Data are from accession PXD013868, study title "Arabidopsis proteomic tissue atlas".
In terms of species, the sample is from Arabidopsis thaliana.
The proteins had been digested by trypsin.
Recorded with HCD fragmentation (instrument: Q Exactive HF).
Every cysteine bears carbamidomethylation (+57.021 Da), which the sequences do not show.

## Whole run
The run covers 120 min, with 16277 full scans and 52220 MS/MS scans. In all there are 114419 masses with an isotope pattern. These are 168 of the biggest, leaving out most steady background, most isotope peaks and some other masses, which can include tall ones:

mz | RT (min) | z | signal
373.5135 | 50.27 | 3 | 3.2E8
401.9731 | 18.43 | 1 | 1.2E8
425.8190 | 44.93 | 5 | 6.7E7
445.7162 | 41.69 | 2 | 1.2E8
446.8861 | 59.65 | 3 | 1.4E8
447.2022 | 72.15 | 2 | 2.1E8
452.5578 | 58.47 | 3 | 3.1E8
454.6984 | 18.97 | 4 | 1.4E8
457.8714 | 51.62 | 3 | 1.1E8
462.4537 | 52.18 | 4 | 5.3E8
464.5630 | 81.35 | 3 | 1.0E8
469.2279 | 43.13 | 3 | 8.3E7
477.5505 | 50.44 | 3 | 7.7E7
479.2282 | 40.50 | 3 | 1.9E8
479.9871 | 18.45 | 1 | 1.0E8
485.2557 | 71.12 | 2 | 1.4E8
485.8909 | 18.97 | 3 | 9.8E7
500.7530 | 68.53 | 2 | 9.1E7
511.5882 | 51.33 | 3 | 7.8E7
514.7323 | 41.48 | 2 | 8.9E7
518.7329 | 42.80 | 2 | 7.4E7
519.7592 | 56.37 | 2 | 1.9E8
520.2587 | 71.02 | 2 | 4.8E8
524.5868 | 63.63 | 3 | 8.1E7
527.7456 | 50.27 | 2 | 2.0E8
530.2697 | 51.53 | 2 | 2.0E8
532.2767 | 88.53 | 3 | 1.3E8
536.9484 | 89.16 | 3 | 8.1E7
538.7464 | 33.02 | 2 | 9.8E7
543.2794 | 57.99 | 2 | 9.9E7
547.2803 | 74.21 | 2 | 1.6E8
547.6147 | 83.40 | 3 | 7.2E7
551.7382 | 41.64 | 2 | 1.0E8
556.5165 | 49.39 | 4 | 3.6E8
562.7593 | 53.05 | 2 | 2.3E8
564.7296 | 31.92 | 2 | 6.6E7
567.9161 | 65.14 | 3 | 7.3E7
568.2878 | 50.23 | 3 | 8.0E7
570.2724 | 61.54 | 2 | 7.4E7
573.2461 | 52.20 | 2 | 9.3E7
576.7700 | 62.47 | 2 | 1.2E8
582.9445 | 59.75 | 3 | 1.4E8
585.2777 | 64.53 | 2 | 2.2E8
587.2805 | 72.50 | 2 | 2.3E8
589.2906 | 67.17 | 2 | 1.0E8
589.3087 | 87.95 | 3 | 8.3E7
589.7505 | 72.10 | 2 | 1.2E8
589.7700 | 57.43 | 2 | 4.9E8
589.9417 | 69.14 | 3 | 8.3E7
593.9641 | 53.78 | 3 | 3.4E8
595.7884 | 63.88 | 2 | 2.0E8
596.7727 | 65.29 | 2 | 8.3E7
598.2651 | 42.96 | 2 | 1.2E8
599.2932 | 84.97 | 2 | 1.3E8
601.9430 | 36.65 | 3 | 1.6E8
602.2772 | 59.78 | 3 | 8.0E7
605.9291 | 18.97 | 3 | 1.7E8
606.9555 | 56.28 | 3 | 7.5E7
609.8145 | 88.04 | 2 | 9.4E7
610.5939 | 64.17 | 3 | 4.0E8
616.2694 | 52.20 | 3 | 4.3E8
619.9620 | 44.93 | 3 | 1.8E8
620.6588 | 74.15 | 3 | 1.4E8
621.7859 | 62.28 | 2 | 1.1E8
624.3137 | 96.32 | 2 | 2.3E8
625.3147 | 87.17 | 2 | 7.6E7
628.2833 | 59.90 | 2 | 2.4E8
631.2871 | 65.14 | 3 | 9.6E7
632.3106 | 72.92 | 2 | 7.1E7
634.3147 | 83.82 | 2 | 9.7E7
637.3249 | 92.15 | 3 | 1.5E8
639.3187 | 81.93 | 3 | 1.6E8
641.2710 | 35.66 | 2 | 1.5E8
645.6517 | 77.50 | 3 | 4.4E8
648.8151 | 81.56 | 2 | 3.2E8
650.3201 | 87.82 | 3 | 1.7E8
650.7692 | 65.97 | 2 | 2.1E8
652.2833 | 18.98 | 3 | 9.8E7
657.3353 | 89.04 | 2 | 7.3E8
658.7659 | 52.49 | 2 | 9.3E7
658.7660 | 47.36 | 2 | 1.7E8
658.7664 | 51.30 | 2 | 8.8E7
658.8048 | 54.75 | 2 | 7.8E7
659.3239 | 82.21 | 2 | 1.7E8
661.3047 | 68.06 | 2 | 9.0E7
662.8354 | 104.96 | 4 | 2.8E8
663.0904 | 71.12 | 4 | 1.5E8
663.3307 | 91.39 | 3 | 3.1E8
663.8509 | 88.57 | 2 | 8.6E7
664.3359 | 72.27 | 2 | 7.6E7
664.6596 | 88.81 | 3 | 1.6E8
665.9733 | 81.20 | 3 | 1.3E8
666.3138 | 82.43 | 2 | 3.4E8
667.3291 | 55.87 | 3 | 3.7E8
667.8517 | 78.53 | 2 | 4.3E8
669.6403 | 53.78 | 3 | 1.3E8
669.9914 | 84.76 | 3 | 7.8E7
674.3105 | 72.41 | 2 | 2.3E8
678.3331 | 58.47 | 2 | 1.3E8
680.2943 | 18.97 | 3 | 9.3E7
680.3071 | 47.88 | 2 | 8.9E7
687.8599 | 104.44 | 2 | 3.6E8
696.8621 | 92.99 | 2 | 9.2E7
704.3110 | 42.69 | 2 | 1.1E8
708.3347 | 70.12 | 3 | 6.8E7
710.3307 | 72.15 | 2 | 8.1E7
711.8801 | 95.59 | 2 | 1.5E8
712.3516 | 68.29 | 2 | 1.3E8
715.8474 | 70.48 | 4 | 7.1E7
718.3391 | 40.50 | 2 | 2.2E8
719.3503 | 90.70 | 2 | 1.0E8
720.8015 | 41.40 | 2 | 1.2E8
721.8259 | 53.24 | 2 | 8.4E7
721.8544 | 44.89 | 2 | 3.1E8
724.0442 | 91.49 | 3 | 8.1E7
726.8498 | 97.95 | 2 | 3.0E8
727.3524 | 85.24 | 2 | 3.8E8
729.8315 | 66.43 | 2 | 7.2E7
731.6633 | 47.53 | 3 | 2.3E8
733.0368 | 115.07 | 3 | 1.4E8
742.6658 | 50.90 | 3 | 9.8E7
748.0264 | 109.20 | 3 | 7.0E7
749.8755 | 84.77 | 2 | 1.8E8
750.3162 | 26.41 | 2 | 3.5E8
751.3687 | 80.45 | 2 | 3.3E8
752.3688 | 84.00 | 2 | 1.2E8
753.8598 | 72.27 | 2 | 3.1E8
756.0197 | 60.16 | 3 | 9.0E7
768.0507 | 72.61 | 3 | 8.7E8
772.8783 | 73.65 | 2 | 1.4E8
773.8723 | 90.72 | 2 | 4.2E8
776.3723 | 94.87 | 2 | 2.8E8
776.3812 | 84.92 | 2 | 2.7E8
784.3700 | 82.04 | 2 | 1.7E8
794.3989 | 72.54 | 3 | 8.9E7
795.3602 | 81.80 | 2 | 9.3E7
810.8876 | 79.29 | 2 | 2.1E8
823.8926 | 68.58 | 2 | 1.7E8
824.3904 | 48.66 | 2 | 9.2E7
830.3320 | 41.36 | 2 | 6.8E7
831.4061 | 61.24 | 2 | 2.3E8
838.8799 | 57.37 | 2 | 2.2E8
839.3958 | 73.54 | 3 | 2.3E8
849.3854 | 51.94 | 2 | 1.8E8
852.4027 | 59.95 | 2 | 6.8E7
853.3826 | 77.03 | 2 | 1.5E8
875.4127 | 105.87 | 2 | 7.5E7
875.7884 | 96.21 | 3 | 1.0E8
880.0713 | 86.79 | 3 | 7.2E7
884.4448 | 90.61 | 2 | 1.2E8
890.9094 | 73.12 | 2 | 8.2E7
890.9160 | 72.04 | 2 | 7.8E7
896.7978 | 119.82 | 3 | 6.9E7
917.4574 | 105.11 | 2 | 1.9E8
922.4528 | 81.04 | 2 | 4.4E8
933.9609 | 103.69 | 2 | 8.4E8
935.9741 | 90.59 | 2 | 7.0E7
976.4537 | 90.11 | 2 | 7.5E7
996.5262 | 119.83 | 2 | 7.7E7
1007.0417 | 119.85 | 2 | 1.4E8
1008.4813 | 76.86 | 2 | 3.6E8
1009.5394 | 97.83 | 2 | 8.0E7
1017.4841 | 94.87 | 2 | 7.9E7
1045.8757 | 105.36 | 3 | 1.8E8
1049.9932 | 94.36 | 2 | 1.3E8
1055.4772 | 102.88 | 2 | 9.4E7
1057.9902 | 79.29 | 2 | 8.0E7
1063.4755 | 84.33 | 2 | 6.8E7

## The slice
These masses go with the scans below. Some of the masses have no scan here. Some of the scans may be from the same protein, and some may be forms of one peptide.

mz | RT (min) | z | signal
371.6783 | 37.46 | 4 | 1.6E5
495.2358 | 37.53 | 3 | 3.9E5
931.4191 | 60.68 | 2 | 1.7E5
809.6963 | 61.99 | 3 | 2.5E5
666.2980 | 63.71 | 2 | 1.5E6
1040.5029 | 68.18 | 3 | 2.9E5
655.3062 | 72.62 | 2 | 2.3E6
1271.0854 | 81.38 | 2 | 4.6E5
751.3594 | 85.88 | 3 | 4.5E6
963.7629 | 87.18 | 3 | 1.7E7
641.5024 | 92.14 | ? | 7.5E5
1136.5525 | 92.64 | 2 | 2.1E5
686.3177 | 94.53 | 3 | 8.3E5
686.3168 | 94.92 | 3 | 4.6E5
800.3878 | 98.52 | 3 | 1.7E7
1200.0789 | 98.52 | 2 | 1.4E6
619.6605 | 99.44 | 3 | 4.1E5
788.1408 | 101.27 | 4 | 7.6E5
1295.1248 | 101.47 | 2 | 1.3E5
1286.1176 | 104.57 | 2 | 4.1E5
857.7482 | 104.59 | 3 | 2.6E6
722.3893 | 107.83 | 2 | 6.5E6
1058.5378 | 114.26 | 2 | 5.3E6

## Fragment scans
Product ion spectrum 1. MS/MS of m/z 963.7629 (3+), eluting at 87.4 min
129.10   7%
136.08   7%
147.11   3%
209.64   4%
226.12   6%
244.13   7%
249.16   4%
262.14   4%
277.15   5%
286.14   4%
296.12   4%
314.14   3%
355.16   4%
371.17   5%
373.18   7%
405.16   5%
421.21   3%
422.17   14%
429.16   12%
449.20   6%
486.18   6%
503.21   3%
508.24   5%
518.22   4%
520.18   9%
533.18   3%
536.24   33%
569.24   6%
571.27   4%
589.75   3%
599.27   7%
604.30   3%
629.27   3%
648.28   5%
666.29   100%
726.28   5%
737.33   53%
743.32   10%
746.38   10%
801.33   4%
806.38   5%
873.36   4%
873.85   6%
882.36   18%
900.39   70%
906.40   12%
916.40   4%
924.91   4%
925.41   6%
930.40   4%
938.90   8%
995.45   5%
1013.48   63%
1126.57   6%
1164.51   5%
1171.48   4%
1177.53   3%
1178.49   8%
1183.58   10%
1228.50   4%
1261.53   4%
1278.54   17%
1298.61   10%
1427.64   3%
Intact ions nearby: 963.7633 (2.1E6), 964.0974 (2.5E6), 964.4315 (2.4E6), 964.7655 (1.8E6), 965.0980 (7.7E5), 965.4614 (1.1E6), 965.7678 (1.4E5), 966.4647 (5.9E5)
Peptide candidates:
- DKEYPLCGSNNPSEDGIIYAPFCDK | high, 99%
Protein: hypothetical protein (AT9943_LOCUS13486, A0A7G2EXE7)
Ions assigned:
* 147.11 = y1
* 262.14 = y2
* 422.17 = y3
* 569.24 = y4
* 666.29 = y5
* 737.33 = y6
* 900.39 = y7
* 1013.48 = y8
* 1126.57 = y9
* 1183.58 = y10
* 1298.61 = y11
* 1427.64 = y12
* 806.38 = y14++
* 1177.53 = y21++
* 244.13 = b2
* 373.18 = b3
* 536.24 = b4
* 746.38 = b6
* 906.40 = b7
* 1164.51 = b10
* 1278.54 = b11
* 882.36 = b16++
* 938.90 = b17++
* 995.45 = b18++
* 129.10 = y1-H2O
* 648.28 = y5-H2O
* 226.12 = b2-H2O
* 355.16 = b3-H2O
* 518.22 = b4-H2O
* 873.36 = b16-H2O++
* 873.85 = b16-NH3++
* 508.24 = a4
* 249.16 = IY-CO internal
* 277.15 = IY internal
* 286.14 = DGI internal
* 296.12 = PSE-H2O internal
* 314.14 = PSE internal
* 371.17 = PLC internal
* 405.16 = PFC internal
* 421.21 = KEY internal
* 429.16 = PSED internal
* 486.18 = PSEDG internal
* 599.27 = PSEDGI internal
* 629.27 = PLCGSN internal
* 136.08 = imm. Y

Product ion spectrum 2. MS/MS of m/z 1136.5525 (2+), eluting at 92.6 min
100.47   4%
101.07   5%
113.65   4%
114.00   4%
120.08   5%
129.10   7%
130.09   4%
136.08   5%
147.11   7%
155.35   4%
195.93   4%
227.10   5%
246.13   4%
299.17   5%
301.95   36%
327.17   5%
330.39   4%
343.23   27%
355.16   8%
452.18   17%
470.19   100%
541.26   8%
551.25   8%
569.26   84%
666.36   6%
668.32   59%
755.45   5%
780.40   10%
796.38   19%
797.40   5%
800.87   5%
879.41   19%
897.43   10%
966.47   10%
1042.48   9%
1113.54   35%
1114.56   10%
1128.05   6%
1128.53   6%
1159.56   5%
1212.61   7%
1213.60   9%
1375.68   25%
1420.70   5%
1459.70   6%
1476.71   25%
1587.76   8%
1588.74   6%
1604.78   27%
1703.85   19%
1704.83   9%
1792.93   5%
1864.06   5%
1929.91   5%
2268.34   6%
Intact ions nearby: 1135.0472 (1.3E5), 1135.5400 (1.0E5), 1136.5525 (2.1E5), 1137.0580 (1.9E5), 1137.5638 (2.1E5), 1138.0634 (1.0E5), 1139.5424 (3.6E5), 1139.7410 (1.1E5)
Peptide candidates:
- RPEDANYTVDVLTRCM[Oxidation]VSK with an M+2 precursor | low, 50%
- another sequence or form | low, 50%
Protein: DExH-box ATP-dependent RNA helicase DExH9 (MTR4, Q9XIF2), if the peptide is right
Ions assigned:
* 147.11 = y1
* 796.38 = y6
* 897.43 = y7
* 1587.76 = y13
* 569.26 = b5
* 129.10 = y1-H2O
* 130.09 = y1-NH3
* 879.41 = y7-H2O
* 551.25 = b5-H2O
* 136.08 = imm. Y

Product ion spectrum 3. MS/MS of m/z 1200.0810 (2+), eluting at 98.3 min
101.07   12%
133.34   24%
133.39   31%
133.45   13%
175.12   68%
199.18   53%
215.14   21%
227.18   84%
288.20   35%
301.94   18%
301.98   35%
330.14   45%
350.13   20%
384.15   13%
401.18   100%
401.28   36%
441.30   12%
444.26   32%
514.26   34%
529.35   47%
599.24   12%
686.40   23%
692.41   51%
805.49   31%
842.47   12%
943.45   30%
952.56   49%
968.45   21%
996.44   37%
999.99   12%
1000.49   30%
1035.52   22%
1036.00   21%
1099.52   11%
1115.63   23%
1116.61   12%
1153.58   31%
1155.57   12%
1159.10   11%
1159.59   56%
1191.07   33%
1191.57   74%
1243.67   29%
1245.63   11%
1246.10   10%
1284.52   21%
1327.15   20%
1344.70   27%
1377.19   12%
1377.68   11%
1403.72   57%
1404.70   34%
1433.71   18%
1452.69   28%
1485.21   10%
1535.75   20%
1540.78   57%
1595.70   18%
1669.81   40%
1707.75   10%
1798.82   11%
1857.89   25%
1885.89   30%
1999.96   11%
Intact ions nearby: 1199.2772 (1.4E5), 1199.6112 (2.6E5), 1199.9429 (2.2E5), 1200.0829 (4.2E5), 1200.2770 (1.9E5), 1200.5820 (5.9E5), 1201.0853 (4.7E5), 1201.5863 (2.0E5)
Peptide candidates:
- SNQALSEEHCQYFLYQILR | high, 99%
Protein: Mitogen-activated protein kinase 6 (MPK6, Q39026)
Ions assigned:
* 175.12 = y1
* 288.20 = y2
* 401.28 = y3
* 529.35 = y4
* 692.41 = y5
* 805.49 = y6
* 952.56 = y7
* 1115.63 = y8
* 1243.67 = y9
* 1403.72 = y10
* 1540.78 = y11
* 1669.81 = y12
* 1885.89 = y14
* 943.45 = y14++
* 999.99 = y15++
* 1035.52 = y16++
* 1099.52 = y17++
* 330.14 = b3
* 401.18 = b4
* 514.26 = b5
* 996.44 = b9
* 1284.52 = b11
* 1707.75 = b14
* 384.15 = b4-NH3
* 1191.07 = precursor-H2O++
* 1191.57 = precursor-NH3++
* 199.18 = IL-CO internal
* 227.18 = IL internal
* 101.07 = imm. Q

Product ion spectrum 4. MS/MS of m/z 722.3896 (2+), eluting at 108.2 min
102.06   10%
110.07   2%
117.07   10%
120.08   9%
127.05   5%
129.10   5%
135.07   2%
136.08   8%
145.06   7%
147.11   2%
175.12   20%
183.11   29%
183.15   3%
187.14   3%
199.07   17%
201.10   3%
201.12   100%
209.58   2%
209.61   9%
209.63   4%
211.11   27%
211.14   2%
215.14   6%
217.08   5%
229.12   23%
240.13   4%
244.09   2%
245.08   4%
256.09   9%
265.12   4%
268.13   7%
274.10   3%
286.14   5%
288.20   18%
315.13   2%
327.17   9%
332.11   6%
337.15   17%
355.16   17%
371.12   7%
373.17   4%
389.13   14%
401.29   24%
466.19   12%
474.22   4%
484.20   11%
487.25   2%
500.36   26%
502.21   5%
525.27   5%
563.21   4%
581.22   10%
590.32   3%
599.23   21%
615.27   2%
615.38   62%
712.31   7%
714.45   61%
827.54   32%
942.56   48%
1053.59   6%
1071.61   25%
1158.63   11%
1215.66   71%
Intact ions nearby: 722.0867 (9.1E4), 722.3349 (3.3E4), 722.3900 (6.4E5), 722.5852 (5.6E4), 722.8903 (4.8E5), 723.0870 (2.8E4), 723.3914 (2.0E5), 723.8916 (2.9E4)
Peptide candidates:
- EVGSEDLVDVLLR | high, 99%
Protein: Cytochrome P450 71B26 (CYP71B26, Q9LTL0)
Ions assigned:
* 175.12 = y1
* 288.20 = y2
* 401.29 = y3
* 500.36 = y4
* 615.38 = y5
* 714.45 = y6
* 827.54 = y7
* 942.56 = y8
* 1071.61 = y9
* 1158.63 = y10
* 1215.66 = y11
* 229.12 = b2
* 286.14 = b3
* 373.17 = b4
* 502.21 = b5
* 1053.59 = y9-H2O
* 211.11 = b2-H2O
* 268.13 = b3-H2O
* 355.16 = b4-H2O
* 484.20 = b5-H2O
* 599.23 = b6-H2O
* 712.31 = b7-H2O
* 102.06 = a1
* 201.12 = a2
* 474.22 = a5
* 117.07 = GS-CO internal
* 127.05 = GS-H2O internal
* 145.06 = GS internal
* 199.07 = SE-H2O internal
* 217.08 = SE internal
* 245.08 = ED internal
* 256.09 = GSE-H2O internal
* 274.10 = GSE internal
* 332.11 = SED internal
* 389.13 = GSED internal

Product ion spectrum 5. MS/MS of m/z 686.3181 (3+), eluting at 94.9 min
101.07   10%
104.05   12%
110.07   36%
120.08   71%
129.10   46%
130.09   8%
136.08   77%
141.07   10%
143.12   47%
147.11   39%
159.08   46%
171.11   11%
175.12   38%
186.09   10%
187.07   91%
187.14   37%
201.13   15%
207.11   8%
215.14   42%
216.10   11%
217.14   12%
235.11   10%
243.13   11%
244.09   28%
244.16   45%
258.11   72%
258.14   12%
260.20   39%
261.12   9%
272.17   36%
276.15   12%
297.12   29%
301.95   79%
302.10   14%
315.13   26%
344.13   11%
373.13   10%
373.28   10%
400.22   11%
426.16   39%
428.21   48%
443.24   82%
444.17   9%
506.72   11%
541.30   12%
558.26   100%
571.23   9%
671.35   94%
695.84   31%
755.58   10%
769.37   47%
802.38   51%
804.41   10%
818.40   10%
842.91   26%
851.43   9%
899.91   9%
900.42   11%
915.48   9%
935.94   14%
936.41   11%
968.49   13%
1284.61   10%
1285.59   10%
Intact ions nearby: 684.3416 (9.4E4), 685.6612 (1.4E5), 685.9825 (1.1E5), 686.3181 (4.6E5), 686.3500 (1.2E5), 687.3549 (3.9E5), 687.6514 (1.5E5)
Peptide candidates:
- ADADFFCQTAEELRLDR | fairly high, 90%
Protein: Callose synthase 2 (CALS2, Q9SL03)
Ions assigned:
* 175.12 = y1
* 695.84 = y11++
* 769.37 = y12++
* 842.91 = y13++
* 900.42 = y14++
* 935.94 = y15++
* 187.07 = b2
* 258.11 = b3
* 373.13 = b4
* 159.08 = a2
* 302.10 = DAD internal
* 101.07 = imm. Q
* 120.08 = imm. F

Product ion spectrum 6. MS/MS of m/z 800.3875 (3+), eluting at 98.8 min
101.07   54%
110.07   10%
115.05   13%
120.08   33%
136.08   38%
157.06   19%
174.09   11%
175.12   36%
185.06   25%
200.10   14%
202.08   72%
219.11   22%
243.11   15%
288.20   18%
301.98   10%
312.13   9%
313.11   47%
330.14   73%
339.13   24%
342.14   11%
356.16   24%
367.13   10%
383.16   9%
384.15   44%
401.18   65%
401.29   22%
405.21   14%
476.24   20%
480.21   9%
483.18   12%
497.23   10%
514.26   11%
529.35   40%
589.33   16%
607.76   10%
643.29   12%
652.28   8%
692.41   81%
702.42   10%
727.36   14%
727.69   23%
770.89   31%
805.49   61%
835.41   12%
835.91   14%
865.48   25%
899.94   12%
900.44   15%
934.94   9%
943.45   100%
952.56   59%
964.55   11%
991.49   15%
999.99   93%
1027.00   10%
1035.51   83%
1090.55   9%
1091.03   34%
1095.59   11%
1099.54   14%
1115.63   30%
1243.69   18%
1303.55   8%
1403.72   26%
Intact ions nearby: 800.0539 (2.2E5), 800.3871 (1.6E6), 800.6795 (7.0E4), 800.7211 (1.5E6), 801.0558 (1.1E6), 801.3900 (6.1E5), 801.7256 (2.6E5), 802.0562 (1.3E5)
Same neutral mass as scan 3, at another charge and at about the same time. Recurring here: that scan's y7, y8, y9, y10, y14++, y15++, y16++ and y17++.
Peptide candidates:
- SNQALSEEHCQYFLYQILR | high, 99%
Protein: Mitogen-activated protein kinase 6 (MPK6, Q39026)
Ions assigned:
* 175.12 = y1
* 288.20 = y2
* 401.29 = y3
* 529.35 = y4
* 692.41 = y5
* 805.49 = y6
* 952.56 = y7
* 1115.63 = y8
* 1243.69 = y9
* 1403.72 = y10
* 770.89 = y11++
* 835.41 = y12++
* 899.94 = y13++
* 943.45 = y14++
* 999.99 = y15++
* 1035.51 = y16++
* 1099.54 = y17++
* 202.08 = b2
* 330.14 = b3
* 401.18 = b4
* 514.26 = b5
* 934.94 = y14-NH3++
* 991.49 = y15-NH3++
* 1027.00 = y16-NH3++
* 1091.03 = y17-NH3++
* 185.06 = b2-NH3
* 312.13 = b3-H2O
* 313.11 = b3-NH3
* 384.15 = b4-NH3
* 497.23 = b5-NH3
* 174.09 = a2
* 200.10 = QA internal
* 243.11 = NQ internal
* 405.21 = LYQ internal
* 483.18 = SEEH internal
* 101.07 = imm. Q
* 110.07 = imm. H
* 120.08 = imm. F
* 136.08 = imm. Y
* 835.91 = y12++ isotope
* 900.44 = y13++ isotope

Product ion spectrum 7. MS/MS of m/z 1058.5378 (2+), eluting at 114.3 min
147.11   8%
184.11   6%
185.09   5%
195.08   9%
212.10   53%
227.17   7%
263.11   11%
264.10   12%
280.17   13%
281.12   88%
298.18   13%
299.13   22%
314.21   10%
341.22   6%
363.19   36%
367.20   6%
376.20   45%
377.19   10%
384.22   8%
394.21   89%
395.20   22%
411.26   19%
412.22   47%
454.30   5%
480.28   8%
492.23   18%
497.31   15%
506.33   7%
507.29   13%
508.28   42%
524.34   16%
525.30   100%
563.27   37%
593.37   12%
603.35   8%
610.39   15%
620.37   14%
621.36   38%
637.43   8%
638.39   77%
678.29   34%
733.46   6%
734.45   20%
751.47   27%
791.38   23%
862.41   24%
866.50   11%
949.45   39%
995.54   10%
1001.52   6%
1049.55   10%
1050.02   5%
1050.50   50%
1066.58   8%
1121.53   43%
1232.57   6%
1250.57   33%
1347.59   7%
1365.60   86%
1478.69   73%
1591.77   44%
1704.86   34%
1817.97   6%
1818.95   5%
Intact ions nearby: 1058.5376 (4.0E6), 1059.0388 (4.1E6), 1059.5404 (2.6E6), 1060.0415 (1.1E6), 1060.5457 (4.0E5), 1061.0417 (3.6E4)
Peptide candidates:
- NPSILLLDEATSALDAESEK | high, 99%
Protein: ABC transporter B family member 2 (ABCB2, Q8LPK2) (or a close relative)
Ions assigned:
* 147.11 = y1
* 363.19 = y3
* 492.23 = y4
* 563.27 = y5
* 678.29 = y6
* 791.38 = y7
* 862.41 = y8
* 949.45 = y9
* 1050.50 = y10
* 1121.53 = y11
* 1250.57 = y12
* 1365.60 = y13
* 1478.69 = y14
* 1591.77 = y15
* 1704.86 = y16
* 1001.52 = y19++
* 212.10 = b2
* 299.13 = b3
* 412.22 = b4
* 525.30 = b5
* 638.39 = b6
* 751.47 = b7
* 866.50 = b8
* 995.54 = b9
* 1066.58 = b10
* 1232.57 = y12-H2O
* 1347.59 = y13-H2O
* 195.08 = b2-NH3
* 281.12 = b3-H2O
* 394.21 = b4-H2O
* 507.29 = b5-H2O
* 508.28 = b5-NH3
* 620.37 = b6-H2O
* 621.36 = b6-NH3
* 733.46 = b7-H2O
* 734.45 = b7-NH3
* 184.11 = a2
* 384.22 = a4
* 497.31 = a5
* 610.39 = a6
* 1050.02 = precursor-NH3++
* 185.09 = PS internal
* 227.17 = IL internal
* 280.17 = PSI-H2O internal
* 298.18 = PSI internal
* 314.21 = SIL internal
* 411.26 = PSIL internal
* 524.34 = PSILL internal
* 637.43 = PSILLL internal

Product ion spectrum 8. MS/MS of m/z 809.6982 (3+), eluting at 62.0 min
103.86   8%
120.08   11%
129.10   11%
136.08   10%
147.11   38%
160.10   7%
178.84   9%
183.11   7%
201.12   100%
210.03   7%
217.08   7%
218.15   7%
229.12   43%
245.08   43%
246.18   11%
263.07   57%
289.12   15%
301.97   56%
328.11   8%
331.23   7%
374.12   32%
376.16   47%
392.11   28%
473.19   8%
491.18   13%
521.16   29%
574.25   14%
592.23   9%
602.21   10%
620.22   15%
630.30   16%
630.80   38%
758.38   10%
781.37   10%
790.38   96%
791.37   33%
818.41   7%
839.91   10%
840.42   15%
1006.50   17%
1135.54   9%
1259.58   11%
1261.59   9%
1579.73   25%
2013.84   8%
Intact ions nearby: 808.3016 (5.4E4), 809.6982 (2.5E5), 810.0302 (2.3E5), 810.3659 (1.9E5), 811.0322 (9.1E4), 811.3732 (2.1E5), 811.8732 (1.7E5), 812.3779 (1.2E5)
Peptide candidates:
- DIM[Oxidation]DEEVPSM[Oxidation]LESTHNGTYVK | high, 99%
Protein: Callose synthase 2 (CALS2, Q9SL03)
Ions assigned:
* 147.11 = y1
* 246.18 = y2
* 818.41 = y7
* 1006.50 = y9
* 1135.54 = y10
* 1579.73 = y14
* 790.38 = y14++
* 839.91 = y15++
* 229.12 = b2
* 376.16 = b3
* 491.18 = b4
* 620.22 = b5
* 129.10 = y1-H2O
* 758.38 = y14-CH4SO++
* 781.37 = y14-H2O++
* 602.21 = b5-H2O
* 201.12 = a2
* 217.08 = ES internal
* 245.08 = DE internal
* 263.07 = M[Oxidation]D internal
* 374.12 = DEE internal
* 392.11 = M[Oxidation]DE internal
* 473.19 = DEEV internal
* 521.16 = M[Oxidation]DEE internal
* 136.08 = imm. Y
* 840.42 = y15++ isotope

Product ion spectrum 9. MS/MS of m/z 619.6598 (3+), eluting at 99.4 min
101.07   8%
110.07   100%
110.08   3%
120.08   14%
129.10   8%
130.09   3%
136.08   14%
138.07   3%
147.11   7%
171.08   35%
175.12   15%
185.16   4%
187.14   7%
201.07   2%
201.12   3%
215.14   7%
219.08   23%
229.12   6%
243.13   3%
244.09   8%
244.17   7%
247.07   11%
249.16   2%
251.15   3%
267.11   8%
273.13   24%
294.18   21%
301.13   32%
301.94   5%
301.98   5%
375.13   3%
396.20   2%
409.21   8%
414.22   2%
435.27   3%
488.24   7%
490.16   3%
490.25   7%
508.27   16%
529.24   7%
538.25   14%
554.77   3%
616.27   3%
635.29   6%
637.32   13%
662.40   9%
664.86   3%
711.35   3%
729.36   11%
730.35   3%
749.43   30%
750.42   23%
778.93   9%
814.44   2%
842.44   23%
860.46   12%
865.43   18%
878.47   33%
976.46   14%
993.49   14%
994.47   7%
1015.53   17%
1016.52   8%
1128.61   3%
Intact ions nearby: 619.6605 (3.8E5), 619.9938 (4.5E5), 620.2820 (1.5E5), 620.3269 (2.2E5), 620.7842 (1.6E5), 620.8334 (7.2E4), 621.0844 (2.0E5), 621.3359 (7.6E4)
Peptide candidates:
- HYLDSLLHESGAVLFR | high, 99%
Protein: Clavaminate synthase-like protein At3g21360 (At3g21360, Q9LIG0)
Ions assigned:
* 175.12 = y1
* 435.27 = y3
* 662.40 = y6
* 749.43 = y7
* 878.47 = y8
* 1015.53 = y9
* 508.27 = y9++
* 1128.61 = y10
* 664.86 = y12++
* 778.93 = y14++
* 860.46 = y15++
* 301.13 = b2
* 414.22 = b3
* 529.24 = b4
* 616.27 = b5
* 729.36 = b6
* 842.44 = b7
* 490.25 = b8++
* 554.77 = b9++
* 396.20 = b3-H2O
* 711.35 = b6-H2O
* 273.13 = a2
* 201.12 = SL internal
* 229.12 = LD internal
* 251.15 = LH internal
* 267.11 = HE internal
* 110.07 = imm. H
* 120.08 = imm. F
* 136.08 = imm. Y
Probable co-eluting peptide: NMEDLVEDFK/2 at m/z 620.28, with y1 147.11, y2 294.18, b3 375.13, y3 409.21, b4 490.16, y4 538.25, y5 637.32, y7 865.43, y8 994.47

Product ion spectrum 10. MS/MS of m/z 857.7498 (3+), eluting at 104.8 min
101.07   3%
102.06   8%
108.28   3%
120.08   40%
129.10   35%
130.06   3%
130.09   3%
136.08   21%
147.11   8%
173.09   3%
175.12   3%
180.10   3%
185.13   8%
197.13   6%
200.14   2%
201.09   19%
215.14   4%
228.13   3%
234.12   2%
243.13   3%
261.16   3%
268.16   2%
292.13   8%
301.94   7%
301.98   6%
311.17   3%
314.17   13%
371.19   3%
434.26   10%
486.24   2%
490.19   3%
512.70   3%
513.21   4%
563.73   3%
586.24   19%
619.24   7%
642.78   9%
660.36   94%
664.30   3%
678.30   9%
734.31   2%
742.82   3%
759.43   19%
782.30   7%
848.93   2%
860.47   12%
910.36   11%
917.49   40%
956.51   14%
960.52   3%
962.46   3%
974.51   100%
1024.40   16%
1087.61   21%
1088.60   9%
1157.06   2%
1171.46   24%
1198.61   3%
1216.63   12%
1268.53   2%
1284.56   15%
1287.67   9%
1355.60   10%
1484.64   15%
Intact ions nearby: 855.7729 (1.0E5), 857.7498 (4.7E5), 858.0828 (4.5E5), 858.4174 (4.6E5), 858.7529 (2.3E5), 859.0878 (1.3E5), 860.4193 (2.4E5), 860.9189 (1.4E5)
Peptide candidates:
- KMDDEYQNFLAELGGTVPESSLK | high, 99%
Protein: Splicing factor-like protein 1 (SF1, Q9LU44)
Ions assigned:
* 147.11 = y1
* 434.26 = y4
* 660.36 = y6
* 759.43 = y7
* 860.47 = y8
* 917.49 = y9
* 974.51 = y10
* 1087.61 = y11
* 1216.63 = y12
* 1287.67 = y13
* 490.19 = b4
* 619.24 = b5
* 782.30 = b6
* 910.36 = b7
* 1024.40 = b8
* 512.70 = b8++
* 1171.46 = b9
* 586.24 = b9++
* 1284.56 = b10
* 642.78 = b10++
* 1355.60 = b11
* 678.30 = b11++
* 1484.64 = b12
* 742.82 = b12++
* 129.10 = y1-H2O
* 130.09 = y1-NH3
* 956.51 = y10-H2O
* 1198.61 = y12-H2O
* 734.31 = b12-NH3++
* 173.09 = AE-CO internal
* 185.13 = LA internal
* 197.13 = VP internal
* 201.09 = AE internal
* 215.14 = EL-CO internal
* 228.13 = LGG internal
* 243.13 = EL internal
* 261.16 = FL internal
* 292.13 = YQ internal
* 314.17 = LAE internal
* 371.19 = AELG internal
* 101.07 = imm. Q
* 102.06 = imm. E
* 120.08 = imm. F
* 136.08 = imm. Y

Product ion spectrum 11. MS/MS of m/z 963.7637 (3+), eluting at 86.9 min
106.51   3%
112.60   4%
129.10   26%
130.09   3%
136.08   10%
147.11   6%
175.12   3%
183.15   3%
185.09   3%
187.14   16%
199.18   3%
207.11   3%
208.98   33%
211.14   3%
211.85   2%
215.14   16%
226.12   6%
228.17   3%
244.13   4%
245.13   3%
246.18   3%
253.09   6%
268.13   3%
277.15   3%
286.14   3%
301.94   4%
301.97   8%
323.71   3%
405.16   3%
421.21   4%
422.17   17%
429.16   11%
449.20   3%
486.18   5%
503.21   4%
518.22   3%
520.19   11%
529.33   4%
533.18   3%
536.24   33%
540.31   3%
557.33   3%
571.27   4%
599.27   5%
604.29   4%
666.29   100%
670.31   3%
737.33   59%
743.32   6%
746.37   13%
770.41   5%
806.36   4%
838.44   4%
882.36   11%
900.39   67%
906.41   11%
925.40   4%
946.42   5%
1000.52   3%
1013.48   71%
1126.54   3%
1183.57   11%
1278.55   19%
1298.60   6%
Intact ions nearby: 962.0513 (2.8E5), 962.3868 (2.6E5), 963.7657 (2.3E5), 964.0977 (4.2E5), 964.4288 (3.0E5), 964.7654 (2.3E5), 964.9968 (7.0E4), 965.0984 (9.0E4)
The same precursor as scan 1. Shared peaks include scan 1's y3, y5, y6, y7, y8, y10, y11 and y14++.
Peptide candidates:
- DKEYPLCGSNNPSEDGIIYAPFCDK | high, 99%
Protein: hypothetical protein (AT9943_LOCUS13486, A0A7G2EXE7)
Ions assigned:
* 147.11 = y1
* 422.17 = y3
* 666.29 = y5
* 737.33 = y6
* 900.39 = y7
* 1013.48 = y8
* 1183.57 = y10
* 1298.60 = y11
* 806.36 = y14++
* 244.13 = b2
* 536.24 = b4
* 746.37 = b6
* 906.41 = b7
* 1278.55 = b11
* 882.36 = b16++
* 129.10 = y1-H2O
* 130.09 = y1-NH3
* 226.12 = b2-H2O
* 518.22 = b4-H2O
* 183.15 = PL-CO internal
* 185.09 = PS internal
* 211.14 = PL internal
* 245.13 = PF internal
* 277.15 = IY internal
* 286.14 = DGI internal
* 405.16 = PFC internal
* 421.21 = KEY internal
* 429.16 = PSED internal
* 486.18 = PSEDG internal
* 520.19 = PFCD internal
* 599.27 = PSEDGI internal
* 136.08 = imm. Y

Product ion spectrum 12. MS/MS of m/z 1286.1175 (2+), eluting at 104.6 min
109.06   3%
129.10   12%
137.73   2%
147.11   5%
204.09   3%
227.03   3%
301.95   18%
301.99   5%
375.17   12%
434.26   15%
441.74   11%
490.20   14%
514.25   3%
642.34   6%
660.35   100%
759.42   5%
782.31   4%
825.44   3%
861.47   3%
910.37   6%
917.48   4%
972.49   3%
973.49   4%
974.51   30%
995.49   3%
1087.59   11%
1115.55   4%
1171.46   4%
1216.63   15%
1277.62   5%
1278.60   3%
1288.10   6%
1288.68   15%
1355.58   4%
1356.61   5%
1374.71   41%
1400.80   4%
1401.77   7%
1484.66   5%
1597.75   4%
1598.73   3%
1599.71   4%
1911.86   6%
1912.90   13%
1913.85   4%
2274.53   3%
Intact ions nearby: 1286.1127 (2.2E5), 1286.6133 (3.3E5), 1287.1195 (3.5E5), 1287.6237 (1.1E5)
Same neutral mass as scan 10, in a different charge state and at about the same time. Recurring here: scan 10's y1, y4, y6, y7, y9, y10, y11 and y12.
Peptide candidates:
- KMDDEYQNFLAELGGTVPESSLK | high, 99%
Protein: Splicing factor-like protein 1 (SF1, Q9LU44)
Ions assigned:
* 147.11 = y1
* 434.26 = y4
* 660.35 = y6
* 759.42 = y7
* 917.48 = y9
* 974.51 = y10
* 1087.59 = y11
* 1216.63 = y12
* 375.17 = b3
* 490.20 = b4
* 782.31 = b6
* 910.37 = b7
* 1171.46 = b9
* 1355.58 = b11
* 1484.66 = b12
* 1597.75 = b13
* 1911.86 = b17
* 129.10 = y1-H2O
* 642.34 = y6-H2O
* 1277.62 = precursor-NH3++
* 514.25 = PESSL internal

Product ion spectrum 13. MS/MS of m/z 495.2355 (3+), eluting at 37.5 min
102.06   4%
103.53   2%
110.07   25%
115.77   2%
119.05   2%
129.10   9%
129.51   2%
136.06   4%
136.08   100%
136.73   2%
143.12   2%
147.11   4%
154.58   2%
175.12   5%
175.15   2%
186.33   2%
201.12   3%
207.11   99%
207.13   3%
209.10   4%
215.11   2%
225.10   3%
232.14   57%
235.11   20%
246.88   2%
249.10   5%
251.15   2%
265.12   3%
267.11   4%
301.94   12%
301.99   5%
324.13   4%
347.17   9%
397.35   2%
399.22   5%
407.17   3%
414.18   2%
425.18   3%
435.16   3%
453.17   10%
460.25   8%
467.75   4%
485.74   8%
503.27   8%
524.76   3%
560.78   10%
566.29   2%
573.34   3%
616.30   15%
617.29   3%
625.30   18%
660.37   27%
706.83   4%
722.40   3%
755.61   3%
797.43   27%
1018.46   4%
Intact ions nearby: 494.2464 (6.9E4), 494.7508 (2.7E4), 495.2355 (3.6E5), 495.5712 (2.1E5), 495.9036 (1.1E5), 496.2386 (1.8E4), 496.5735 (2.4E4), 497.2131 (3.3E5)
Peptide candidates:
- AYEDAHHSLIDGR | high, 99%
Protein: U11/U12 small nuclear ribonucleoprotein 35 kDa protein (SNRNP35, Q8VY74)
Ions assigned:
* 175.12 = y1
* 232.14 = y2
* 347.17 = y3
* 460.25 = y4
* 573.34 = y5
* 660.37 = y6
* 797.43 = y7
* 399.22 = y7++
* 467.75 = y8++
* 503.27 = y9++
* 560.78 = y10++
* 625.30 = y11++
* 706.83 = y12++
* 235.11 = b2
* 215.11 = y2-NH3
* 616.30 = y11-H2O++
* 207.11 = a2
* 201.12 = SL internal
* 209.10 = AH internal
* 225.10 = HS internal
* 324.13 = DAH internal
* 453.17 = EDAH internal
* 102.06 = imm. E
* 110.07 = imm. H
* 136.08 = imm. Y

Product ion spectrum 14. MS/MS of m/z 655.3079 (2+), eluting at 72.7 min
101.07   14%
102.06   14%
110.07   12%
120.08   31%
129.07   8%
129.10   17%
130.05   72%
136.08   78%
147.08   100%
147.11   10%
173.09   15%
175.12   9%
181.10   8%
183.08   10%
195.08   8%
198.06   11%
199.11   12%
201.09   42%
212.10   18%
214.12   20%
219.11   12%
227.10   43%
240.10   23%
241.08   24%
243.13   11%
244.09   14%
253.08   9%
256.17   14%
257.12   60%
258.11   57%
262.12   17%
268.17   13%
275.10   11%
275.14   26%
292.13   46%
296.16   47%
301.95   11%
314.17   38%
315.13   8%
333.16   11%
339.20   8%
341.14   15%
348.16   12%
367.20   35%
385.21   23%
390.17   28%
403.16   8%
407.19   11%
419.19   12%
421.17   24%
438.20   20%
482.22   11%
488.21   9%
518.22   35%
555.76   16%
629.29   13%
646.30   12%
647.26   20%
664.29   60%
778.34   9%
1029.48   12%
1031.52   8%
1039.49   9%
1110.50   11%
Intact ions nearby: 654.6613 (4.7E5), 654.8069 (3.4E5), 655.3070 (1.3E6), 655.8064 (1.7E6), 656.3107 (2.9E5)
Peptide candidates:
- EALAFNPEYQQ | high, 99%
Protein: Mitogen-activated protein kinase 6 (MPK6, Q39026)
Ions assigned:
* 147.08 = y1
* 275.14 = y2
* 438.20 = y3
* 664.29 = y5
* 778.34 = y6
* 201.09 = b2
* 314.17 = b3
* 385.21 = b4
* 129.07 = y1-H2O
* 130.05 = y1-NH3
* 257.12 = y2-H2O
* 258.11 = y2-NH3
* 421.17 = y3-NH3
* 647.26 = y5-NH3
* 183.08 = b2-H2O
* 296.16 = b3-H2O
* 367.20 = b4-H2O
* 629.29 = b6-NH3
* 102.06 = a1
* 173.09 = a2
* 646.30 = precursor-H2O++
* 199.11 = PE-CO internal
* 212.10 = NP internal
* 219.11 = AF internal
* 227.10 = PE internal
* 256.17 = ALA internal
* 262.12 = FN internal
* 292.13 = YQ internal
* 333.16 = AFN internal
* 341.14 = NPE internal
* 390.17 = PEY internal
* 488.21 = FNPE internal
* 518.22 = PEYQ internal
* 101.07 = imm. Q
* 120.08 = imm. F
* 136.08 = imm. Y

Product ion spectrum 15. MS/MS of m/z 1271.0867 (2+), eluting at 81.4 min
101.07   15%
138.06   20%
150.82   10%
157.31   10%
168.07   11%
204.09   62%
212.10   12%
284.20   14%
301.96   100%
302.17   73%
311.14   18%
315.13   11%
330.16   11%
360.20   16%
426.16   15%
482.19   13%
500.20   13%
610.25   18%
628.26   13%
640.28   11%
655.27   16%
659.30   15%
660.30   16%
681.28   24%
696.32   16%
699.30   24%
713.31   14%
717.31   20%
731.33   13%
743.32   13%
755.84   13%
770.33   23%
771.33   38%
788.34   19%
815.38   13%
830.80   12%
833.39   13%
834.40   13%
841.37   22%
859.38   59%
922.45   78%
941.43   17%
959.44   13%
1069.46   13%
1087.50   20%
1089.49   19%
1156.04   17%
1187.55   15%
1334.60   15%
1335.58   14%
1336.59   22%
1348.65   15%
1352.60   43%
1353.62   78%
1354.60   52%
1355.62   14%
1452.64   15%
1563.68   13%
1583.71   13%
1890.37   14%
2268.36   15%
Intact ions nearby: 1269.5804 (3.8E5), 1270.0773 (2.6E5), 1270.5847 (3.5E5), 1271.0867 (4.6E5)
Peptide candidates: none found

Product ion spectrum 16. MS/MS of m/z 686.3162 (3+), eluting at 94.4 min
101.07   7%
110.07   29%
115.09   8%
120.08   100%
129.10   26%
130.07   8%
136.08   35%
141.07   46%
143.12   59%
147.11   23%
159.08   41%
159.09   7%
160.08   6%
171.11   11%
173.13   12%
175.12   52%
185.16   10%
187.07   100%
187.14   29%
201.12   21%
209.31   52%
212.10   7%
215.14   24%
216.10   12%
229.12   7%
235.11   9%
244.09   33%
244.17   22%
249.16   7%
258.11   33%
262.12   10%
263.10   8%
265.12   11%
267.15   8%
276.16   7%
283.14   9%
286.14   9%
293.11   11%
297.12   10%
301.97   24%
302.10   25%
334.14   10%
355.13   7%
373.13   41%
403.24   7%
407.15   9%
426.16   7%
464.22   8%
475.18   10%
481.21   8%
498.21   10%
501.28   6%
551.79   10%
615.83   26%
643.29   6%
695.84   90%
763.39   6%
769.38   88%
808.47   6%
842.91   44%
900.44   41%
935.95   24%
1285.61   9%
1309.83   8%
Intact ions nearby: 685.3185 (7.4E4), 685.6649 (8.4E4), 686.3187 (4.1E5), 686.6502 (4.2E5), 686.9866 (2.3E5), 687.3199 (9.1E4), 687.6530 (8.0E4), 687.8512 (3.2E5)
The same precursor as scan 5. Recurring here: scan 5's b3, b4, y1, y11++, y12++, y13++, y14++ and y15++.
Peptide candidates:
- ADADFFCQTAEELRLDR | high, 99%
Protein: Callose synthase 2 (CALS2, Q9SL03)
Ions assigned:
* 175.12 = y1
* 403.24 = y3
* 501.28 = y8++
* 551.79 = y9++
* 615.83 = y10++
* 695.84 = y11++
* 769.38 = y12++
* 842.91 = y13++
* 900.44 = y14++
* 935.95 = y15++
* 187.07 = b2
* 258.11 = b3
* 373.13 = b4
* 355.13 = b4-H2O
* 159.08 = a2
* 201.12 = LD-CO internal
* 229.12 = LD internal
* 235.11 = DF-CO internal
* 263.10 = DF internal
* 302.10 = DAD internal
* 334.14 = ADF internal
* 481.21 = ADFF internal
* 101.07 = imm. Q
* 120.08 = imm. F

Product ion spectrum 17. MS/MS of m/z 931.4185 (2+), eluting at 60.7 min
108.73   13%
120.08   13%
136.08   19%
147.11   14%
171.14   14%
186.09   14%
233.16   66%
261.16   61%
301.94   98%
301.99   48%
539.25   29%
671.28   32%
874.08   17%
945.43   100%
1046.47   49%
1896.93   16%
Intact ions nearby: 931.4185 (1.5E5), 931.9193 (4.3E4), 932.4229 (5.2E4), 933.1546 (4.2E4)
Peptide candidates:
- IFYDNYTPESDNQQK | fairly high, 90%
Protein: Uncharacterized protein AT4g20340 (F9F13.4, Q9SUP2)
Ions assigned:
* 147.11 = y1
* 945.43 = y8
* 1046.47 = y9
* 261.16 = b2
* 539.25 = b4
* 233.16 = a2
* 120.08 = imm. F
* 136.08 = imm. Y

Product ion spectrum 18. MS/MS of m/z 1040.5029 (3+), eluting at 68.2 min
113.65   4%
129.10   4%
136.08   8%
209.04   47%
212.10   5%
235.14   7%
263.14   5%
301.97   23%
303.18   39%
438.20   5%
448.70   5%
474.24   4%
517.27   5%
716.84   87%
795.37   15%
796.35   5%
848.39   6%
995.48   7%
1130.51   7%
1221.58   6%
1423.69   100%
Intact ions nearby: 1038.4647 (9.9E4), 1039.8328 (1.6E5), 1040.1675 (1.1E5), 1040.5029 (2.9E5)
Peptide candidates: no reliable match

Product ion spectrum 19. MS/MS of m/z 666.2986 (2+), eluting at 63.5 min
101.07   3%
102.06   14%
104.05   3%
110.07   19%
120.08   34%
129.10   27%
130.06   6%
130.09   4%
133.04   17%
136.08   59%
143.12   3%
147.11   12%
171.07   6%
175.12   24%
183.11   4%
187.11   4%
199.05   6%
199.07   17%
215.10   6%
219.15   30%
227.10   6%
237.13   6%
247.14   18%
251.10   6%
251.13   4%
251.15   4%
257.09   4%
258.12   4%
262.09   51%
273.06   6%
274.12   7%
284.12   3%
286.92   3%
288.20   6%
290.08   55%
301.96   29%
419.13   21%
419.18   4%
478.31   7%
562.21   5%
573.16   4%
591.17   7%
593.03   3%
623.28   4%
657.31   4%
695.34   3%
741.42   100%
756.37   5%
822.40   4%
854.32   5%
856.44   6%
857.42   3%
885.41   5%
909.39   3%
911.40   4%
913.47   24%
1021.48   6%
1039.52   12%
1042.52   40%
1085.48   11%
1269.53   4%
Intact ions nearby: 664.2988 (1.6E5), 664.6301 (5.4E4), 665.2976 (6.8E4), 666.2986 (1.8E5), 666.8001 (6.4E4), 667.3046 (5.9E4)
Peptide candidates:
- CEEGDPENLLR | high, 99%
Protein: DExH-box ATP-dependent RNA helicase DExH9 (MTR4, Q9XIF2)
Ions assigned:
* 175.12 = y1
* 288.20 = y2
* 741.42 = y6
* 856.44 = y7
* 913.47 = y8
* 1042.52 = y9
* 290.08 = b2
* 419.13 = b3
* 591.17 = b5
* 573.16 = b5-H2O
* 133.04 = a1
* 262.09 = a2
* 227.10 = PE internal
* 102.06 = imm. E

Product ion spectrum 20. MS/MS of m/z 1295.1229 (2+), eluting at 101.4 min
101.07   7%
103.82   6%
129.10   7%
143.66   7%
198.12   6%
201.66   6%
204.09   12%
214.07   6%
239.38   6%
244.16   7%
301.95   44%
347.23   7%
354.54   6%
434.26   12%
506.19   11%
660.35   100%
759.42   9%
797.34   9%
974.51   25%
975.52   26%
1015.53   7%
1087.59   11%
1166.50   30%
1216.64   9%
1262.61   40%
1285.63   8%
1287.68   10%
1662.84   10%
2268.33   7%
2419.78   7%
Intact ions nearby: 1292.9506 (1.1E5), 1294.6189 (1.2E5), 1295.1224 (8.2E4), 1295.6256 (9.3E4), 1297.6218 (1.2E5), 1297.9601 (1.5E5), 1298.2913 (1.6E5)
Peptide candidates:
- KM[Oxidation]DDEYQNFLAELGGTVPESSLK with an M+2 precursor | fairly high, 85%
- KM[Oxidation]DDEYQN[Deamidated]FLAELGGTVPESSLK with an M+1 precursor | very low, 5%
A deamidated peptide is hard to tell from a heavier isotope of the unmodified one.
Protein: Splicing factor-like protein 1 (SF1, Q9LU44)
Ions assigned (best match):
* 347.23 = y3
* 434.26 = y4
* 660.35 = y6
* 759.42 = y7
* 974.51 = y10
* 1087.59 = y11
* 1216.64 = y12
* 1287.68 = y13
* 506.19 = b4
* 129.10 = y1-H2O
* 101.07 = imm. Q
* 975.52 = y10 isotope

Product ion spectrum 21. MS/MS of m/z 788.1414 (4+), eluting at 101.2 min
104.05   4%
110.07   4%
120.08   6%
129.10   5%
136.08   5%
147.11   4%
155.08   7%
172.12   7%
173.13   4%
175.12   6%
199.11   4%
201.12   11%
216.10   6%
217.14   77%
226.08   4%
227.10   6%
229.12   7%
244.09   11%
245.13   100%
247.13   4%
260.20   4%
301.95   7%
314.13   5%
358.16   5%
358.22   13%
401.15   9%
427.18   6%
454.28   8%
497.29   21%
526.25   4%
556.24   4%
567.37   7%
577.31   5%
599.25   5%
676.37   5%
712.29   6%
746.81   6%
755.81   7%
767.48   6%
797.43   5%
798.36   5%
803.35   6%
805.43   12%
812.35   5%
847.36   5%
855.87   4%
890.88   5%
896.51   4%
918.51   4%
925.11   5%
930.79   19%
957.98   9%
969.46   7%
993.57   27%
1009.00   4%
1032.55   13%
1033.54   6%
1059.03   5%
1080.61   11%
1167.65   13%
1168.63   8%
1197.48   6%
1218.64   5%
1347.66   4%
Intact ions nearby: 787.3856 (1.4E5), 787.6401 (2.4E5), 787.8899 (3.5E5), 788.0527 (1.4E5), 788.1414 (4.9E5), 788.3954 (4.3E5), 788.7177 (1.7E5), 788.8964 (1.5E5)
Peptide candidates:
- MIIPGMDLSDEHQSPESLSSPESLLGHIK with an M+2 precursor | fairly high, 90%
Protein: Inactive beta-amylase 9 (BAM9, Q8VYW2)
Ions assigned:
* 147.11 = y1
* 260.20 = y2
* 454.28 = y4
* 567.37 = y5
* 767.48 = y7
* 896.51 = y8
* 993.57 = y9
* 497.29 = y9++
* 1080.61 = y10
* 1167.65 = y11
* 797.43 = y15++
* 930.79 = y26+++
* 245.13 = b2
* 358.22 = b3
* 1347.66 = b25++
* 129.10 = y1-H2O
* 217.14 = a2
* 155.08 = PG internal
* 173.13 = LS-CO internal
* 199.11 = PE-CO internal
* 201.12 = LS internal
* 216.10 = QS internal
* 227.10 = PE internal
* 229.12 = DL internal
* 314.13 = SPE internal
* 401.15 = PGMD internal
* 104.05 = imm. M
* 110.07 = imm. H

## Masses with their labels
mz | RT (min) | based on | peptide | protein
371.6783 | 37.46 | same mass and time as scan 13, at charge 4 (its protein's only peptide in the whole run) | AYEDAHHSLIDGR | SNRNP35 (rests on one peptide)
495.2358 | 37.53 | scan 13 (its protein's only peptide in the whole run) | AYEDAHHSLIDGR | SNRNP35 (rests on one peptide)
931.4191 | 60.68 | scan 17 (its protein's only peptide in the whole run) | IFYDNYTPESDNQQK | F9F13.4 (rests on one peptide)
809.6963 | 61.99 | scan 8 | DIM[Oxidation]DEEVPSM[Oxidation]LESTHNGTYVK | CALS2
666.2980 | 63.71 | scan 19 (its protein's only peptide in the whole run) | CEEGDPENLLR | MTR4 (rests on one peptide)
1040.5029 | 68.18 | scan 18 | not assigned | -
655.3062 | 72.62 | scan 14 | EALAFNPEYQQ | MPK6
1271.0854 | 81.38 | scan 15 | not assigned | -
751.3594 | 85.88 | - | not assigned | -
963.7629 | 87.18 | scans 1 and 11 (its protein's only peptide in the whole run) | DKEYPLCGSNNPSEDGIIYAPFCDK | hypothetical protein (A0A7G2EXE7) (rests on one peptide)
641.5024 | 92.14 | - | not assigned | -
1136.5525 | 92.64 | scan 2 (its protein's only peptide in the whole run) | RPEDANYTVDVLTRCM[Oxidation]VSK with an M+2 precursor (only a guess) | MTR4, if the peptide is right (rests on one peptide)
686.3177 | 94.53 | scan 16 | ADADFFCQTAEELRLDR | CALS2
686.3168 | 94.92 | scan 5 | ADADFFCQTAEELRLDR | CALS2
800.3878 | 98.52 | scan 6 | SNQALSEEHCQYFLYQILR | MPK6
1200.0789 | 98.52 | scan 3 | SNQALSEEHCQYFLYQILR | MPK6
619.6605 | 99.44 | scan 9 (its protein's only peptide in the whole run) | HYLDSLLHESGAVLFR | At3g21360 (rests on one peptide)
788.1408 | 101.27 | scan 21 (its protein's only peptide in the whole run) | MIIPGMDLSDEHQSPESLSSPESLLGHIK with an M+2 precursor | BAM9 (rests on one peptide)
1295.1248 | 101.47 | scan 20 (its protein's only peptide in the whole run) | KM[Oxidation]DDEYQNFLAELGGTVPESSLK with an M+2 precursor | SF1 (rests on one peptide)
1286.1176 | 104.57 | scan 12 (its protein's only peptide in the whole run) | KMDDEYQNFLAELGGTVPESSLK | SF1 (rests on one peptide)
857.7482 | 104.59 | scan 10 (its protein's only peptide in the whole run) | KMDDEYQNFLAELGGTVPESSLK | SF1 (rests on one peptide)
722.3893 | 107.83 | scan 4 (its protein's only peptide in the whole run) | EVGSEDLVDVLLR | CYP71B26 (rests on one peptide)
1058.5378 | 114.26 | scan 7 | NPSILLLDEATSALDAESEK | ABCB2 (or a close relative)

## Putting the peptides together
- Scans 3, 6 and 14: 2 peptides of Mitogen-activated protein kinase 6 (MPK6, Q39026). These scans cover residues 157-175 and 385-395 of its 395 residues.
- Scans 5, 8 and 16: 2 peptides of Callose synthase 2 (CALS2, Q9SL03). These scans cover residues 433-449 and 980-1000 of its 1950 residues.